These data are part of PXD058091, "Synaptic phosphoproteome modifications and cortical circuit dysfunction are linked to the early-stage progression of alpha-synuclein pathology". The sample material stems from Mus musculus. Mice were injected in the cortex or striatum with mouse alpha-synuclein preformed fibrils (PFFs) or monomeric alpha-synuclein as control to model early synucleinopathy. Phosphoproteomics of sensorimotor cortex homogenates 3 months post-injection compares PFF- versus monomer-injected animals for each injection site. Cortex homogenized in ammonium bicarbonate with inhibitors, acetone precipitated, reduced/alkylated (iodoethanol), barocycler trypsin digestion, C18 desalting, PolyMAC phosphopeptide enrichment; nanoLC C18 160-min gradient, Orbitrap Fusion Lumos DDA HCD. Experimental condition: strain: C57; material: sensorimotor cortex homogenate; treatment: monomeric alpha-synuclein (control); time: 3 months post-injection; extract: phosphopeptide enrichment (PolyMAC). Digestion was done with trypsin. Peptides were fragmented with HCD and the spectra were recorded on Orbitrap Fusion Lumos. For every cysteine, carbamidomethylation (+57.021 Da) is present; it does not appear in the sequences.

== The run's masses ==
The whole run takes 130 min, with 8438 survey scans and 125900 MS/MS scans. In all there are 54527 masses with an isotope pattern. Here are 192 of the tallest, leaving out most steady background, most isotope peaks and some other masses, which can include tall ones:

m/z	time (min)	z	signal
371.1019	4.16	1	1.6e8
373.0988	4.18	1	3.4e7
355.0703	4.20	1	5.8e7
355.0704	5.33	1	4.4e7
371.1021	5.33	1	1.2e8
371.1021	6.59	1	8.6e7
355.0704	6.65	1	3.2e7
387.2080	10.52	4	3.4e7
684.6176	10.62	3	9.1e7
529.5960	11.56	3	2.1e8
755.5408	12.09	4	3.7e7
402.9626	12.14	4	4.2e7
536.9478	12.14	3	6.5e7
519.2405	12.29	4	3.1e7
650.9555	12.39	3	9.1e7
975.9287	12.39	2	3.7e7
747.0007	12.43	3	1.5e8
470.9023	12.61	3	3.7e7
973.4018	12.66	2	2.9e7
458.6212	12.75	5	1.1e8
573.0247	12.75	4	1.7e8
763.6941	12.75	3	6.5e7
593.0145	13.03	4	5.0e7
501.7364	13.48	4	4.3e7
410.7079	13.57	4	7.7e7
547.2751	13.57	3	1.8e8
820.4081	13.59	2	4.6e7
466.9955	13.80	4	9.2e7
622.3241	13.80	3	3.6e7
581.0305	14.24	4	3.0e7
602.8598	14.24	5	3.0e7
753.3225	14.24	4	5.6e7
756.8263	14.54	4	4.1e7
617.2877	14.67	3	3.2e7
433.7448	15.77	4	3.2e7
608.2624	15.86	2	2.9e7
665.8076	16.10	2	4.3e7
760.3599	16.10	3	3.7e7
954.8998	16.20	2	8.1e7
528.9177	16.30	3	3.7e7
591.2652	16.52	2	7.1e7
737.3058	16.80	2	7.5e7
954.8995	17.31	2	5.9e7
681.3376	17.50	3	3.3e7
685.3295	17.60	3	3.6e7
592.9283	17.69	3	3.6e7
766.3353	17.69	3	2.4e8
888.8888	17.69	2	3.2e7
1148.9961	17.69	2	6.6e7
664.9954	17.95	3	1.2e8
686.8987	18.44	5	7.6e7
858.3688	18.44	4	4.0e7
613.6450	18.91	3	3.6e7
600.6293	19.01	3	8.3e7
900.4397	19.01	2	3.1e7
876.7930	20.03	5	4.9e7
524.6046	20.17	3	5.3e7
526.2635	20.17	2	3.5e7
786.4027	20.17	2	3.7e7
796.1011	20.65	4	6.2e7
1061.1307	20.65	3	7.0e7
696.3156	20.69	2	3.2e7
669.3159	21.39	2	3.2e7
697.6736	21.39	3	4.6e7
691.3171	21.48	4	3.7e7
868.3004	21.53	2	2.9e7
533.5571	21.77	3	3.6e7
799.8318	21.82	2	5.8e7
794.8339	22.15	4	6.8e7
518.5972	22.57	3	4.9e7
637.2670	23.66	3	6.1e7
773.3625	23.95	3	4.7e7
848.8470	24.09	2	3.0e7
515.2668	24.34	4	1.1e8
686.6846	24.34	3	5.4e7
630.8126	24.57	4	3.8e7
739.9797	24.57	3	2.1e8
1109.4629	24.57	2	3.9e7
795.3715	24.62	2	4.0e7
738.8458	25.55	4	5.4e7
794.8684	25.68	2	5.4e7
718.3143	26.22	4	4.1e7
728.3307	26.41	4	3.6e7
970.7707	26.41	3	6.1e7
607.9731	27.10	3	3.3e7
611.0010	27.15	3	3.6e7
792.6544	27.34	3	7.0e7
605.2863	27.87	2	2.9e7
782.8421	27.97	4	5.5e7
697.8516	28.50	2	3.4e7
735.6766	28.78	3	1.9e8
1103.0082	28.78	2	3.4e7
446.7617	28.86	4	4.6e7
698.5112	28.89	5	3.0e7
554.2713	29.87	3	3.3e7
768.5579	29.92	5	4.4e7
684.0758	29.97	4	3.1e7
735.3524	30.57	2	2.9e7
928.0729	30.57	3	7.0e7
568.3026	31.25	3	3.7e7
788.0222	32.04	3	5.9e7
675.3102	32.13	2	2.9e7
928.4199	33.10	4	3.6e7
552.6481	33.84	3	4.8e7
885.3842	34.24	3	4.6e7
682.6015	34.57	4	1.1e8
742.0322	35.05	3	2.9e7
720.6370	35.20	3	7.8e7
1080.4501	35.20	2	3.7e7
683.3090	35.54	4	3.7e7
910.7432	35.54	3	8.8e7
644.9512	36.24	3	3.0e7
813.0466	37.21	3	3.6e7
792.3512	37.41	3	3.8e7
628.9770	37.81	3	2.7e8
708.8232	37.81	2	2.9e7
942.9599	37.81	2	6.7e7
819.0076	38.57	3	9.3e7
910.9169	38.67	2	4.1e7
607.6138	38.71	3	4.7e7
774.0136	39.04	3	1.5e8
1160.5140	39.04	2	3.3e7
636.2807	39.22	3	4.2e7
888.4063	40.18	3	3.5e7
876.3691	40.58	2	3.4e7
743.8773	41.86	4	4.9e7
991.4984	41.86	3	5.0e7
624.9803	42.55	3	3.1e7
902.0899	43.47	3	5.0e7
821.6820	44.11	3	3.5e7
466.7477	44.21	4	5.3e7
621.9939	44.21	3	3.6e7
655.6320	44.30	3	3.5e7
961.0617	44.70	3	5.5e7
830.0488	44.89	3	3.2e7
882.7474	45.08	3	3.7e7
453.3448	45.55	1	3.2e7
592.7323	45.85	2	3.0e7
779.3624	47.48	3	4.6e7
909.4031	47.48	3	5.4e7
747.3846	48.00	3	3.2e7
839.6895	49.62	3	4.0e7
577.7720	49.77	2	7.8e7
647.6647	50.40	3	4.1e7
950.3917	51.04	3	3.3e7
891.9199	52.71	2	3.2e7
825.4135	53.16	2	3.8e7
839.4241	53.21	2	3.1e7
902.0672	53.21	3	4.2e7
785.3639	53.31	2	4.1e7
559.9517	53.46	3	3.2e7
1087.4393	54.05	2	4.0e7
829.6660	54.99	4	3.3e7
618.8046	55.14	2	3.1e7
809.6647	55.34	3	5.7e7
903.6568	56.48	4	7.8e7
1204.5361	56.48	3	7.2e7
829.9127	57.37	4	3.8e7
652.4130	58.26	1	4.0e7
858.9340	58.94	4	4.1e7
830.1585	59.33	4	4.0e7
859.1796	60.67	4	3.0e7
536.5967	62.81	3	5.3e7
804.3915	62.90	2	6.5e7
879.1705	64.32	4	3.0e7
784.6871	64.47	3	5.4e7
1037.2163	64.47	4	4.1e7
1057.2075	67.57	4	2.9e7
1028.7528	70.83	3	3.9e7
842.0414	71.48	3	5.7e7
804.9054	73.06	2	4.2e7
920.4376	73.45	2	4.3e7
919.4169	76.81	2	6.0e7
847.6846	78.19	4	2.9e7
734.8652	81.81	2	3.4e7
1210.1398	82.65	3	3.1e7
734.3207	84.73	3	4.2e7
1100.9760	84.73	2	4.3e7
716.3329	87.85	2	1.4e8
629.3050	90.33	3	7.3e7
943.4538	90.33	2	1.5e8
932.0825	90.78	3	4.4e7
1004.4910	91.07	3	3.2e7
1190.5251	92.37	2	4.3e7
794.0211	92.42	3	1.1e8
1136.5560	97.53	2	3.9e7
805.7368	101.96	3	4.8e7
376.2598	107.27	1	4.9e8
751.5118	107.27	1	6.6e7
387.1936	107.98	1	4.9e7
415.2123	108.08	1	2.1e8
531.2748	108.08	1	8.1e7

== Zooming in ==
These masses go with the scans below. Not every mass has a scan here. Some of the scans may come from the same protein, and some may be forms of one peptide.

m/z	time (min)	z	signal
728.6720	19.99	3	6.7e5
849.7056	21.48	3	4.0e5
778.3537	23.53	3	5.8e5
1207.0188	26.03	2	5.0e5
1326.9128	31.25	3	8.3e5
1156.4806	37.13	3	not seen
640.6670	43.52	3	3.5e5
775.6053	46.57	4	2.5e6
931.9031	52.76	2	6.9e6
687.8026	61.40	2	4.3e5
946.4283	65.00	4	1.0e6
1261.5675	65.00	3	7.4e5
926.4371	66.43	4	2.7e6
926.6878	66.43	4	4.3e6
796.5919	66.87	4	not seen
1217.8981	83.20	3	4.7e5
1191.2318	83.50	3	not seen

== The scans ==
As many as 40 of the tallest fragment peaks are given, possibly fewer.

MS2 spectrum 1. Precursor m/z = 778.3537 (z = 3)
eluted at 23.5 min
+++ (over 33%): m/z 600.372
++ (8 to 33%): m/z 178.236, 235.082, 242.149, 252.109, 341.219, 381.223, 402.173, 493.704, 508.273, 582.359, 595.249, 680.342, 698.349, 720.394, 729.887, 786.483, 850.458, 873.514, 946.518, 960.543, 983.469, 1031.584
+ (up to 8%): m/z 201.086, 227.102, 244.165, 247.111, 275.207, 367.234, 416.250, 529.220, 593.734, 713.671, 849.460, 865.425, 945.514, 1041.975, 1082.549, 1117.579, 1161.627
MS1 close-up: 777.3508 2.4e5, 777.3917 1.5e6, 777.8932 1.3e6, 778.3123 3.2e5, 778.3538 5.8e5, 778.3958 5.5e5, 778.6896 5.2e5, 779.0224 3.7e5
Putative IDs:
1. NHPGSDTS[+79.9663]PEAEASSGGGGVALKK [0.60]
2. NHPGS[+79.9663]DTSPEAEASSGGGGVALKK [0.20]
3. NHPGSDT[+79.9663]SPEAEASSGGGGVALKK [0.10]
Localization is not certain.
Annotated peaks (top candidate):
* 252.11 = b2
* 960.54 = y11
* 235.08 = b2-NH3
* 341.22 = int. GVAL
* 1031.58 = y12
* 873.51 = y10
* 786.48 = y9
* 275.21 = y2
* 247.11 = b5++

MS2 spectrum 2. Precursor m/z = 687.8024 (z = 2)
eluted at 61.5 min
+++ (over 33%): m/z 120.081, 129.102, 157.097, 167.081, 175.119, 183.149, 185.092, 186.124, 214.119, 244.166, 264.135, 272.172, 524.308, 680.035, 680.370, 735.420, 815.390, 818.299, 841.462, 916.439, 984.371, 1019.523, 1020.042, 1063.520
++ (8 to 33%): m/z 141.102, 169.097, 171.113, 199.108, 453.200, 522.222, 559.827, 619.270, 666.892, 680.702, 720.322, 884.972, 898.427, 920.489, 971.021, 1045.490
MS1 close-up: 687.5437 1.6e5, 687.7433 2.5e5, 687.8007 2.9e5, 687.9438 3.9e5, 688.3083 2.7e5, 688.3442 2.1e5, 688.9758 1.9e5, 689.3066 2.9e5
Putative IDs:
1. NVFTS[+79.9663]AEELER [0.90]
Annotated peaks:
* 186.12 = a2
* 1063.52 = y9-H3PO4
* 175.12 = y1
* 214.12 = b2
* 916.44 = y8-H3PO4
* 120.08 = F immonium
* 815.39 = y7-H3PO4

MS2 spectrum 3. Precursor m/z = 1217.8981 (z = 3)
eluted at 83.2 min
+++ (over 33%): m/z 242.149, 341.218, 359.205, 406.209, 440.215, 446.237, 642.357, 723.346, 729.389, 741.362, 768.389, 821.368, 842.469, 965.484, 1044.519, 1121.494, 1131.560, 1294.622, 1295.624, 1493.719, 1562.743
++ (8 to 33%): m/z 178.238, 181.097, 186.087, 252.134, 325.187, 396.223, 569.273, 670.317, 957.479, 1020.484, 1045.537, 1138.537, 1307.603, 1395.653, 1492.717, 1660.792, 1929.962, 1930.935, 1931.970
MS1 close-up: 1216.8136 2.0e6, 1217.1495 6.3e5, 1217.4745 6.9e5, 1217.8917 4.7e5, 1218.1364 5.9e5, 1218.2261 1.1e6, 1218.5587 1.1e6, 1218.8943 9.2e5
Putative IDs:
1. SS[+79.9663]PGLYTAPVQDSLQPTAVS[+79.9663]PTYSSDISPVSPSR [0.35]
2. SSPGLYT[+79.9663]APVQDSLQPTAVS[+79.9663]PTYSSDISPVSPSR [0.25]
3. S[+79.9663]SPGLYTAPVQDSLQPTAVS[+79.9663]PTYSSDISPVSPSR [0.10]
Localization is not certain.
Annotated peaks (top candidate):
* 642.36 = y6
* 1131.56 = y11
* 729.39 = y7
* 359.21 = y3
* 446.24 = y4
* 842.47 = y8
* 440.22 = int. PVQD
* 242.15 = int. LQ
* 965.48 = y19-H3PO4++
* 821.37 = y15-H2O++
* 1044.52 = y10
* 1295.62 = y12 iso1
* 1294.62 = y12
* 1929.96 = y19-H3PO4
* 325.19 = int. PVQ
* 1492.72 = y14
* 1395.65 = y13
* 396.22 = int. APVQ
* 1660.79 = y16-H3PO4

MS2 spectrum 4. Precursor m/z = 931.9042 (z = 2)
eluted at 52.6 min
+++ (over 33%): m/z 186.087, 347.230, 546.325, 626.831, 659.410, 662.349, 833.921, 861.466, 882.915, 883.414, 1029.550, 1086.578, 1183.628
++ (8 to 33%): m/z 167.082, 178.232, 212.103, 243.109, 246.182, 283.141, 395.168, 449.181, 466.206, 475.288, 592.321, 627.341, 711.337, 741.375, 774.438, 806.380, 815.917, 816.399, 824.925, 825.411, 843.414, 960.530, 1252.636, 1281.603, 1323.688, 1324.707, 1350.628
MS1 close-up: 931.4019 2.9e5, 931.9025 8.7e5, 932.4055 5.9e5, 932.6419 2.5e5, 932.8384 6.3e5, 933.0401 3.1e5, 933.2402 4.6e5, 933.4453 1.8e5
Putative IDs:
1. GQGTAS[+79.9663]PGS[+79.9663]VSDLAQTVK [0.98]
Annotated peaks:
* 1183.63 = y12-H3PO4
* 861.47 = y8
* 1086.58 = y11-H3PO4
* 659.41 = y6
* 883.41 = p-H3PO4++ iso1
* 1029.55 = y10-H3PO4
* 546.33 = y5
* 186.09 = b2
* 882.92 = p-H3PO4++
* 347.23 = y3
* 475.29 = y4
* 960.53 = y9
* 1281.60 = y12
* 774.44 = y7
* 711.34 = y14-H3PO4++
* 1350.63 = y13-H3PO4
* 243.11 = b3
* 246.18 = y2
* 592.32 = y12-H3PO4++

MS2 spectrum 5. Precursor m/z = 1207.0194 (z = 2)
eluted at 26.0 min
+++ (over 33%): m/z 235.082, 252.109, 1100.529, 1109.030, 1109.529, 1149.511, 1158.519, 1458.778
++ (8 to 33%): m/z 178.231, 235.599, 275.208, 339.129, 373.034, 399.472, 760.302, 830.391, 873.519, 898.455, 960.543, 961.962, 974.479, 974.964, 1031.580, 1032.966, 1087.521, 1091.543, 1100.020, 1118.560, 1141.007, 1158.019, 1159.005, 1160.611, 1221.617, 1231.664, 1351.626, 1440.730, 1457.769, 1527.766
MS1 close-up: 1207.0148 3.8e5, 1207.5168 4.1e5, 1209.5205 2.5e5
Putative IDs:
1. NHPGS[+79.9663]DTS[+79.9663]PEAEASSGGGGVALKK [0.45]
2. NHPGSDT[+79.9663]S[+79.9663]PEAEASSGGGGVALKK [0.30]
3. NHPGS[+79.9663]DT[+79.9663]SPEAEASSGGGGVALKK [0.10]
Localization is not certain.
Annotated peaks (top candidate):
* 252.11 = b2
* 235.08 = b2-NH3
* 1458.78 = y16 iso1
* 960.54 = y11
* 1231.66 = y14
* 1158.02 = p-H3PO4++
* 1457.77 = y16
* 873.52 = y10
* 1440.73 = y16-NH3
* 1160.61 = y13
* 275.21 = y2
* 1031.58 = y12

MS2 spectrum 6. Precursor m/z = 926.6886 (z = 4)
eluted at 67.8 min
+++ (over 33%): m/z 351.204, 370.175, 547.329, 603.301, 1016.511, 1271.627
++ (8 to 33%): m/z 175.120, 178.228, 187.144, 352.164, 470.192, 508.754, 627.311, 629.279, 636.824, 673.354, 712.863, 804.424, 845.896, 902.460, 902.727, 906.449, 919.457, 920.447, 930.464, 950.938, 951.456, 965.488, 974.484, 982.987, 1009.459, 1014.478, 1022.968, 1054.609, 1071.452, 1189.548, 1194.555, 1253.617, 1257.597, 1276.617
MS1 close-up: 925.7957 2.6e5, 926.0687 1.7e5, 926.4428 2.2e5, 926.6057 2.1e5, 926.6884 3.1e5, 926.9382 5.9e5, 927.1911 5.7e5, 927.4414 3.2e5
Putative IDs:
1. EGS[+79.9663]PLKEESLAREDSPLGSPGSQPGTPDEQPVFGK picked at isotope +1 [0.25]
2. EGSPLKEESLAREDS[+79.9663]PLGSPGSQPGTPDEQPVFGK picked at isotope +1 [0.20]
3. EGSPLKEESLAREDSPLGS[+79.9663]PGSQPGTPDEQPVFGK picked at isotope +1 [0.05]
4. EGSPLKEES[+79.9663]LAREDSPLGSPGSQPGTPDEQPVFGK picked at isotope +1 [0.05]
Localization is not certain.
Annotated peaks (top candidate):
* 1016.51 = y9
* 1271.63 = y12
* 547.33 = y5
* 351.20 = y3
* 370.18 = int. PGSQ
* 804.42 = y7
* 1253.62 = y12-H2O
* 1022.97 = b19-H2O++
* 919.46 = y8
* 508.75 = y9++
* 627.31 = y12-H2O++
* 950.94 = b17-H2O++
* 982.99 = b19-H3PO4++
* 470.19 = int. PDEQ

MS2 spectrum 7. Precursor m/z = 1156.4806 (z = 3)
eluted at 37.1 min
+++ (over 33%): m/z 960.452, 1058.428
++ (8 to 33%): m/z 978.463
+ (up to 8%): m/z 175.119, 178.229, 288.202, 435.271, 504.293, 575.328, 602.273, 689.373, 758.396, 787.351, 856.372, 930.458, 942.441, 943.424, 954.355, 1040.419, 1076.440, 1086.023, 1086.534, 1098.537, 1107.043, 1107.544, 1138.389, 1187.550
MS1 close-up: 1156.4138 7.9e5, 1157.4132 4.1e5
Putative IDs: unassigned

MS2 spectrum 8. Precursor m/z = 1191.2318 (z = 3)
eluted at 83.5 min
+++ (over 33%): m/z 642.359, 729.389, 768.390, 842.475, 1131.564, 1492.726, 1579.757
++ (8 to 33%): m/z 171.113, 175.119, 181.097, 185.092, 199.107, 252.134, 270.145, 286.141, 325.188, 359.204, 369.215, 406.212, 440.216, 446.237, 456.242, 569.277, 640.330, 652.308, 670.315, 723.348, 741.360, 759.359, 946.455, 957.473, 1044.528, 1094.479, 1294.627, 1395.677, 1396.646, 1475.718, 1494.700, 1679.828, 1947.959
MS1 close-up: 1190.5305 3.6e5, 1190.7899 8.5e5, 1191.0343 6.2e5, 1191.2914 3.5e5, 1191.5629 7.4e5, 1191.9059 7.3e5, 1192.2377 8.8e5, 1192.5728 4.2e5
Putative IDs:
1. SS[+79.9663]PGLYTAPVQDSLQPTAVSPTYSSDISPVSPSR [0.50]
2. S[+79.9663]SPGLYTAPVQDSLQPTAVSPTYSSDISPVSPSR [0.20]
3. SSPGLYT[+79.9663]APVQDSLQPTAVSPTYSSDISPVSPSR [0.15]
Localization is not certain.
Annotated peaks (top candidate):
* 1492.73 = y14
* 1579.76 = y15
* 729.39 = y7
* 642.36 = y6
* 1131.56 = y11
* 842.48 = y8
* 1044.53 = y10
* 440.22 = int. PVQD
* 446.24 = y4
* 270.15 = int. TAP
* 252.13 = int. TAP-H2O
* 359.20 = y3
* 1947.96 = y19
* 1294.63 = y12
* 181.10 = int. PT-H2O
* 199.11 = int. PT
* 286.14 = int. SPT
* 325.19 = int. PVQ
* 175.12 = y1
* 456.24 = int. PTAVS
* 171.11 = int. GL
* 185.09 = int. SP
* 640.33 = int. PVQDSL
* 1395.68 = y13
* 369.22 = int. TAPV
* 759.36 = b8-H3PO4

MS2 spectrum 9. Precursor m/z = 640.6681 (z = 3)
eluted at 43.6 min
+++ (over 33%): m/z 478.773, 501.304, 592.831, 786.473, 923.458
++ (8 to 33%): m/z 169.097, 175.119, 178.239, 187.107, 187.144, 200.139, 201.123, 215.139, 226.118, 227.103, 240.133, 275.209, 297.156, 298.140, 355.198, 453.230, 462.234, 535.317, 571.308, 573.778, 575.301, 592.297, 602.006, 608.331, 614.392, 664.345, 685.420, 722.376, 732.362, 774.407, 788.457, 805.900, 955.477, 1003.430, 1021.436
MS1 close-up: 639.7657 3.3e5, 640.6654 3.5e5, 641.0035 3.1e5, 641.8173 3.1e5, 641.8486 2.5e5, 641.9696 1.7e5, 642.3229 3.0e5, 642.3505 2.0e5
Putative IDs:
1. LTHS[+79.9663]LSTSNITAIPEKK [0.30]
2. LTHSLS[+79.9663]TSNITAIPEKK [0.25]
3. LTHSLSTS[+79.9663]NITAIPEKK [0.25]
4. LTHSLST[+79.9663]SNITAIPEKK [0.15]
Localization is not certain.
Annotated peaks (top candidate):
* 501.30 = y4
* 592.83 = y11-NH3++
* 786.47 = y7
* 923.46 = b9-H3PO4
* 685.42 = y6
* 355.20 = int. PEK
* 275.21 = y2
* 201.12 = int. LS
* 215.14 = b2
* 774.41 = b15-H3PO4++
* 1021.44 = b9
* 227.10 = int. PE
* 462.23 = b9-H3PO4++
* 1003.43 = b9-H2O
* 614.39 = y5
* 187.14 = a2

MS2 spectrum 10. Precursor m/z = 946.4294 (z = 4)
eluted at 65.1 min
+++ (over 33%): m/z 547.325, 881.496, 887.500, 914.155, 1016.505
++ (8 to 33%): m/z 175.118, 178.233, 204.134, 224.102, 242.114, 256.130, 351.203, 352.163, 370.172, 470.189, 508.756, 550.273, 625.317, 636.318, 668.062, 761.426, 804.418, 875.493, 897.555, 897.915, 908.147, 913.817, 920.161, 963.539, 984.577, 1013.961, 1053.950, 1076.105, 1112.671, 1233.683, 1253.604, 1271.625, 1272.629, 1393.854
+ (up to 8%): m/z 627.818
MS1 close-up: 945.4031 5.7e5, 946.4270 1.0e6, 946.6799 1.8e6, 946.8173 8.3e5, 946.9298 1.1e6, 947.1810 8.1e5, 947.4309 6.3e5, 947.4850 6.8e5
Putative IDs:
1. EGS[+79.9663]PLKEESLAREDS[+79.9663]PLGSPGSQPGTPDEQPVFGK [0.20]
2. EGS[+79.9663]PLKEESLAREDSPLGS[+79.9663]PGSQPGTPDEQPVFGK [0.15]
3. EGSPLKEESLAREDS[+79.9663]PLGS[+79.9663]PGSQPGTPDEQPVFGK [0.10]
Localization is not certain.
Annotated peaks (top candidate):
* 1016.51 = y9
* 547.33 = y5
* 1272.63 = y12 iso1
* 1271.63 = y12
* 351.20 = y3
* 370.17 = int. PGSQ
* 470.19 = int. PDEQ
* 256.13 = int. PGT
* 204.13 = y2
* 804.42 = y7
* 508.76 = y9++
* 224.10 = int. GSP-H2O
* 636.32 = y12++
* 550.27 = y10-H2O++
* 242.11 = int. GSP
* 1253.60 = y12-H2O

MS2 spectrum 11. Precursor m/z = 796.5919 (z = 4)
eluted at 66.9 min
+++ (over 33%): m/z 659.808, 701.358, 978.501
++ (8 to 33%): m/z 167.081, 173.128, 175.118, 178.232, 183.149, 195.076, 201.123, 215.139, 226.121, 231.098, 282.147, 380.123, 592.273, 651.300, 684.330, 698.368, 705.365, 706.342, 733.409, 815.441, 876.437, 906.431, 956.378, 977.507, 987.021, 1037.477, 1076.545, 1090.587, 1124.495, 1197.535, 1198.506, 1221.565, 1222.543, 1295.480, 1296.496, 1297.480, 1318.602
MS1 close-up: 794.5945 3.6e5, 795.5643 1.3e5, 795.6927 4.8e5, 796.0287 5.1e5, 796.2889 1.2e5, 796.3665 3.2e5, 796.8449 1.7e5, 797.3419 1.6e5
Putative IDs:
1. SLTEMSSDFGHSS[+79.9663]PPPQPPSMNSLSSENR [0.40]
2. SLTEMS[+79.9663]SDFGHSSPPPQPPSMNSLSSENR [0.15]
3. SLT[+79.9663]EMSSDFGHSSPPPQPPSMNSLSSENR [0.10]
4. SLTEMSSDFGHS[+79.9663]SPPPQPPSMNSLSSENR [0.10]
Localization is not certain.
Annotated peaks (top candidate):
* 659.81 = y12++
* 173.13 = a2
* 592.27 = y5
* 1221.57 = y11
* 1318.60 = y12
* 651.30 = y12-NH3++
* 201.12 = b2
* 906.43 = y8
* 705.37 = y6
* 282.15 = int. PPS
* 175.12 = y1
* 1124.50 = y10
* 1037.48 = y9

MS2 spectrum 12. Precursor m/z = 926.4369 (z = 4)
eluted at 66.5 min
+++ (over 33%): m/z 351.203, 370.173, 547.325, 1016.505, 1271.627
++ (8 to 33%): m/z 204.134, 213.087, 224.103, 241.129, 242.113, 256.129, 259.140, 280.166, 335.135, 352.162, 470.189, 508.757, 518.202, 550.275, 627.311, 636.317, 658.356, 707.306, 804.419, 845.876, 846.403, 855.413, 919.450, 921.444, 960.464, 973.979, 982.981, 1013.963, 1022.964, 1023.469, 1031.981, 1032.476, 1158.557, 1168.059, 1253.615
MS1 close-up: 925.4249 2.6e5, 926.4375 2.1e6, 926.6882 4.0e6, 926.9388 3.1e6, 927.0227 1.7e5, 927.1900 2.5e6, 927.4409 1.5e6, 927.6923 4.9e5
Putative IDs:
1. EGS[+79.9663]PLKEESLAREDSPLGSPGSQPGTPDEQPVFGK [0.25]
2. EGSPLKEESLAREDS[+79.9663]PLGSPGSQPGTPDEQPVFGK [0.20]
3. EGSPLKEESLAREDSPLGS[+79.9663]PGSQPGTPDEQPVFGK [0.10]
4. EGSPLKEES[+79.9663]LAREDSPLGSPGSQPGTPDEQPVFGK [0.05]
Localization is not certain.
Annotated peaks (top candidate):
* 1016.51 = y9
* 1271.63 = y12
* 547.33 = y5
* 370.17 = int. PGSQ
* 351.20 = y3
* 256.13 = int. PGT
* 470.19 = int. PDEQ
* 636.32 = y12++
* 1023.47 = b19-H2O++ iso1
* 204.13 = y2
* 982.98 = b19-H3PO4++
* 508.76 = y9++
* 224.10 = int. GSP-H2O
* 1022.96 = b19-H2O++
* 919.45 = y8
* 1032.48 = b19++ iso1
* 804.42 = y7
* 1253.62 = y12-H2O
* 855.41 = y17-H2O++
* 845.88 = b15-H2O++
* 658.36 = y6-NH3
* 242.11 = int. GSP
* 1031.98 = b19++
* 550.28 = y10-H2O++
* 627.31 = y12-H2O++
* 213.09 = int. PD

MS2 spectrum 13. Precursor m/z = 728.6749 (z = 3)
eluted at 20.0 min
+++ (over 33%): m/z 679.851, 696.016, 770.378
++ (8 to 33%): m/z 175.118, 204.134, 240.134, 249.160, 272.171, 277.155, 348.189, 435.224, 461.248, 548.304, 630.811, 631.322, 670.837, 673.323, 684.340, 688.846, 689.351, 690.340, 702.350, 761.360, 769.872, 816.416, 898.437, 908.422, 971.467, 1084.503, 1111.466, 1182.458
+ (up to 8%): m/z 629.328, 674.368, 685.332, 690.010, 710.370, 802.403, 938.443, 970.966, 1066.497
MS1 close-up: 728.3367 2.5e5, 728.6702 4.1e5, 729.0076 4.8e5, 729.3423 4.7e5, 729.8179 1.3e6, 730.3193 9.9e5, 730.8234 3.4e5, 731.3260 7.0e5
Putative IDs:
1. RS[+79.9663]PASIDRQNTQSDISGSGK [0.60]
2. RSPAS[+79.9663]IDRQNTQSDISGSGK [0.15]
3. RSPASIDRQNTQS[+79.9663]DISGSGK [0.05]
4. RSPASIDRQNT[+79.9663]QSDISGSGK [0.05]
Localization is not certain.
Annotated peaks (top candidate):
* 696.02 = p-H3PO4+++
* 769.87 = b14-H3PO4++
* 204.13 = y2
* 689.35 = y13++
* 348.19 = y4
* 898.44 = b17-H3PO4++
* 435.22 = y5
* 548.30 = y6

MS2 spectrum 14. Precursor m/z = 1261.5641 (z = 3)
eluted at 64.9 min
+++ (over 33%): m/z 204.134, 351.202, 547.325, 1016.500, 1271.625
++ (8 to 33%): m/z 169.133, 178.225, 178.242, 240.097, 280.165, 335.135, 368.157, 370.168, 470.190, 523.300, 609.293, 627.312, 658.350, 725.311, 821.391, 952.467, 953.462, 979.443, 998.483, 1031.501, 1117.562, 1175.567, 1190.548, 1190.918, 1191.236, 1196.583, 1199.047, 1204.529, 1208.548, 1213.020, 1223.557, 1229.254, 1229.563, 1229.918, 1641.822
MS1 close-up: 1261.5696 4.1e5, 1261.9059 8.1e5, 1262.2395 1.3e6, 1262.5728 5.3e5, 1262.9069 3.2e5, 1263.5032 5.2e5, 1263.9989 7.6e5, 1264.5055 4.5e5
Putative IDs:
1. EGS[+79.9663]PLKEESLAREDS[+79.9663]PLGSPGSQPGTPDEQPVFGK [0.25]
2. EGS[+79.9663]PLKEESLAREDSPLGS[+79.9663]PGSQPGTPDEQPVFGK [0.10]
3. EGS[+79.9663]PLKEES[+79.9663]LAREDSPLGSPGSQPGTPDEQPVFGK [0.05]
4. EGSPLKEESLAREDS[+79.9663]PLGS[+79.9663]PGSQPGTPDEQPVFGK [0.05]
Localization is not certain.
Annotated peaks (top candidate):
* 547.33 = y5
* 1271.63 = y12
* 351.20 = y3
* 1016.50 = y9
* 204.13 = y2
* 470.19 = int. PDEQ
* 658.35 = y6-NH3
* 998.48 = y9-H2O
* 1117.56 = y10
* 627.31 = y12-H2O++
* 979.44 = b18-H3PO4++

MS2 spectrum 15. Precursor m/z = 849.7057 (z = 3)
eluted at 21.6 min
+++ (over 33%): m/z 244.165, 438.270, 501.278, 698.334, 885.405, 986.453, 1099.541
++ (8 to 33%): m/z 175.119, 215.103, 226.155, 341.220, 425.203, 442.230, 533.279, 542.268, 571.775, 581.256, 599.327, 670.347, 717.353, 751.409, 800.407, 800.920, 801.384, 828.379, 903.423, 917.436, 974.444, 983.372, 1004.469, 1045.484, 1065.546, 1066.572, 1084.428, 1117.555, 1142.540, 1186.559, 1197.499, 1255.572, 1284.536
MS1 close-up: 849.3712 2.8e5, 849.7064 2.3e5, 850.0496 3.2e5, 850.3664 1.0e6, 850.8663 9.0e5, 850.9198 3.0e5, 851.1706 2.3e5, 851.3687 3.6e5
Putative IDs:
1. GSETGSETHES[+79.9663]DLAPSDKEAPPPK picked at isotope +1 [0.25]
2. GSET[+79.9663]GSETHESDLAPSDKEAPPPK picked at isotope +1 [0.20]
3. GS[+79.9663]ETGSETHESDLAPSDKEAPPPK picked at isotope +1 [0.20]
4. GSETGS[+79.9663]ETHESDLAPSDKEAPPPK picked at isotope +1 [0.15]
Localization is not certain.
Annotated peaks (top candidate):
* 244.17 = y2
* 438.27 = y4
* 1065.55 = y10
* 1084.43 = b11-H3PO4
* 341.22 = y3
* 226.16 = y2-H2O
* 533.28 = y10++
* 717.35 = y14-H3PO4++

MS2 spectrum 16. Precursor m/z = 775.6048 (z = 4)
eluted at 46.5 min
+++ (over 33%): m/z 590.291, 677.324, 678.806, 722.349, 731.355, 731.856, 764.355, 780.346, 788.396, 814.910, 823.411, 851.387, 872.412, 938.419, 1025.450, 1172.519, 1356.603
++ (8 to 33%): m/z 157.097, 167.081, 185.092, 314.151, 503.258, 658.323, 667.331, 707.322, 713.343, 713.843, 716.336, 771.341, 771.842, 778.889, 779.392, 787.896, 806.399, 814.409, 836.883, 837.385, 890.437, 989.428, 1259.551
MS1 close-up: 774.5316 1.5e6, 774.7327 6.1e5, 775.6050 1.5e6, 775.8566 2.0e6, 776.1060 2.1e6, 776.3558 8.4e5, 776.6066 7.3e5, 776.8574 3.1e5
Putative IDs:
1. SS[+79.9663]PKEELHPTASSQLAPSFSSSSSSSSGPR [0.70]
2. S[+79.9663]SPKEELHPTASSQLAPSFSSSSSSSSGPR [0.15]
Localization is not certain.
Annotated peaks (top candidate):
* 1025.45 = y11
* 938.42 = y10
* 1356.60 = y14
* 851.39 = y9
* 764.36 = y8
* 823.41 = b16-H3PO4++
* 677.32 = y7
* 678.81 = y14++
* 780.35 = b14++
* 731.86 = b14-H3PO4++ iso1
* 731.36 = b14-H3PO4++
* 1172.52 = y12
* 590.29 = y6
* 788.40 = b15-H3PO4++ iso1
* 1259.55 = y13
* 837.39 = b15++ iso1
* 185.09 = int. PS
* 787.90 = b15-H3PO4++
* 167.08 = int. PS-H2O
* 836.88 = b15++
* 771.34 = p-NH3++++
* 503.26 = y5
* 157.10 = int. PS-CO
* 890.44 = b8-H3PO4

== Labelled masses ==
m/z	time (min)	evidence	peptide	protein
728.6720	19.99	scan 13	RS[+79.9663]PASIDRQNTQSDISGSGK (site uncertain)	Sipa1l1
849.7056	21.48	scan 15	GSETGSETHES[+79.9663]DLAPSDKEAPPPK picked at isotope +1 (only a guess)	Prrc2a, if the peptide is right
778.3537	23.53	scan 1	NHPGSDTS[+79.9663]PEAEASSGGGGVALKK (site uncertain)	Slc7a8
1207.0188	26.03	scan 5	NHPGS[+79.9663]DTS[+79.9663]PEAEASSGGGGVALKK (site uncertain)	Slc7a8
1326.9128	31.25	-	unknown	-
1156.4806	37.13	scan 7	unknown	-
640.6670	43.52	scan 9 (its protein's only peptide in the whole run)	LTHS[+79.9663]LSTSNITAIPEKK (site uncertain)	Mdm4 (rests on one peptide)
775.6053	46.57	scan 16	SS[+79.9663]PKEELHPTASSQLAPSFSSSSSSSSGPR (site uncertain)	Sipa1l1
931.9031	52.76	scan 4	GQGTAS[+79.9663]PGS[+79.9663]VSDLAQTVK	Adcy9
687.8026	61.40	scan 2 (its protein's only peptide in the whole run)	NVFTS[+79.9663]AEELER	Eva1a (or a close relative) (rests on one peptide)
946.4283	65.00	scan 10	EGS[+79.9663]PLKEESLAREDS[+79.9663]PLGSPGSQPGTPDEQPVFGK (only a guess)	Ermn, if the peptide is right
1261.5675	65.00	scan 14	EGS[+79.9663]PLKEESLAREDS[+79.9663]PLGSPGSQPGTPDEQPVFGK (only a guess)	Ermn, if the peptide is right
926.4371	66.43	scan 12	EGS[+79.9663]PLKEESLAREDSPLGSPGSQPGTPDEQPVFGK (only a guess)	Ermn, if the peptide is right
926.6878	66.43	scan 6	EGS[+79.9663]PLKEESLAREDSPLGSPGSQPGTPDEQPVFGK picked at isotope +1 (only a guess)	Ermn, if the peptide is right
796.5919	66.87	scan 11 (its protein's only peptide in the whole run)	SLTEMSSDFGHSS[+79.9663]PPPQPPSMNSLSSENR (only a guess)	Cyld, if the peptide is right (rests on one peptide)
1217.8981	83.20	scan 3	SS[+79.9663]PGLYTAPVQDSLQPTAVS[+79.9663]PTYSSDISPVSPSR (only a guess)	Synpo, if the peptide is right
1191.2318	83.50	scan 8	SS[+79.9663]PGLYTAPVQDSLQPTAVSPTYSSDISPVSPSR (site uncertain)	Synpo

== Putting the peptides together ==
- Scans 13 and 16: 2 peptides of Signal-induced proliferation-associated 1-like protein 1 (Sipa1l1, Q8C0T5). These scans cover residues 1180-1199 and 1421-1450 of its 1782 residues.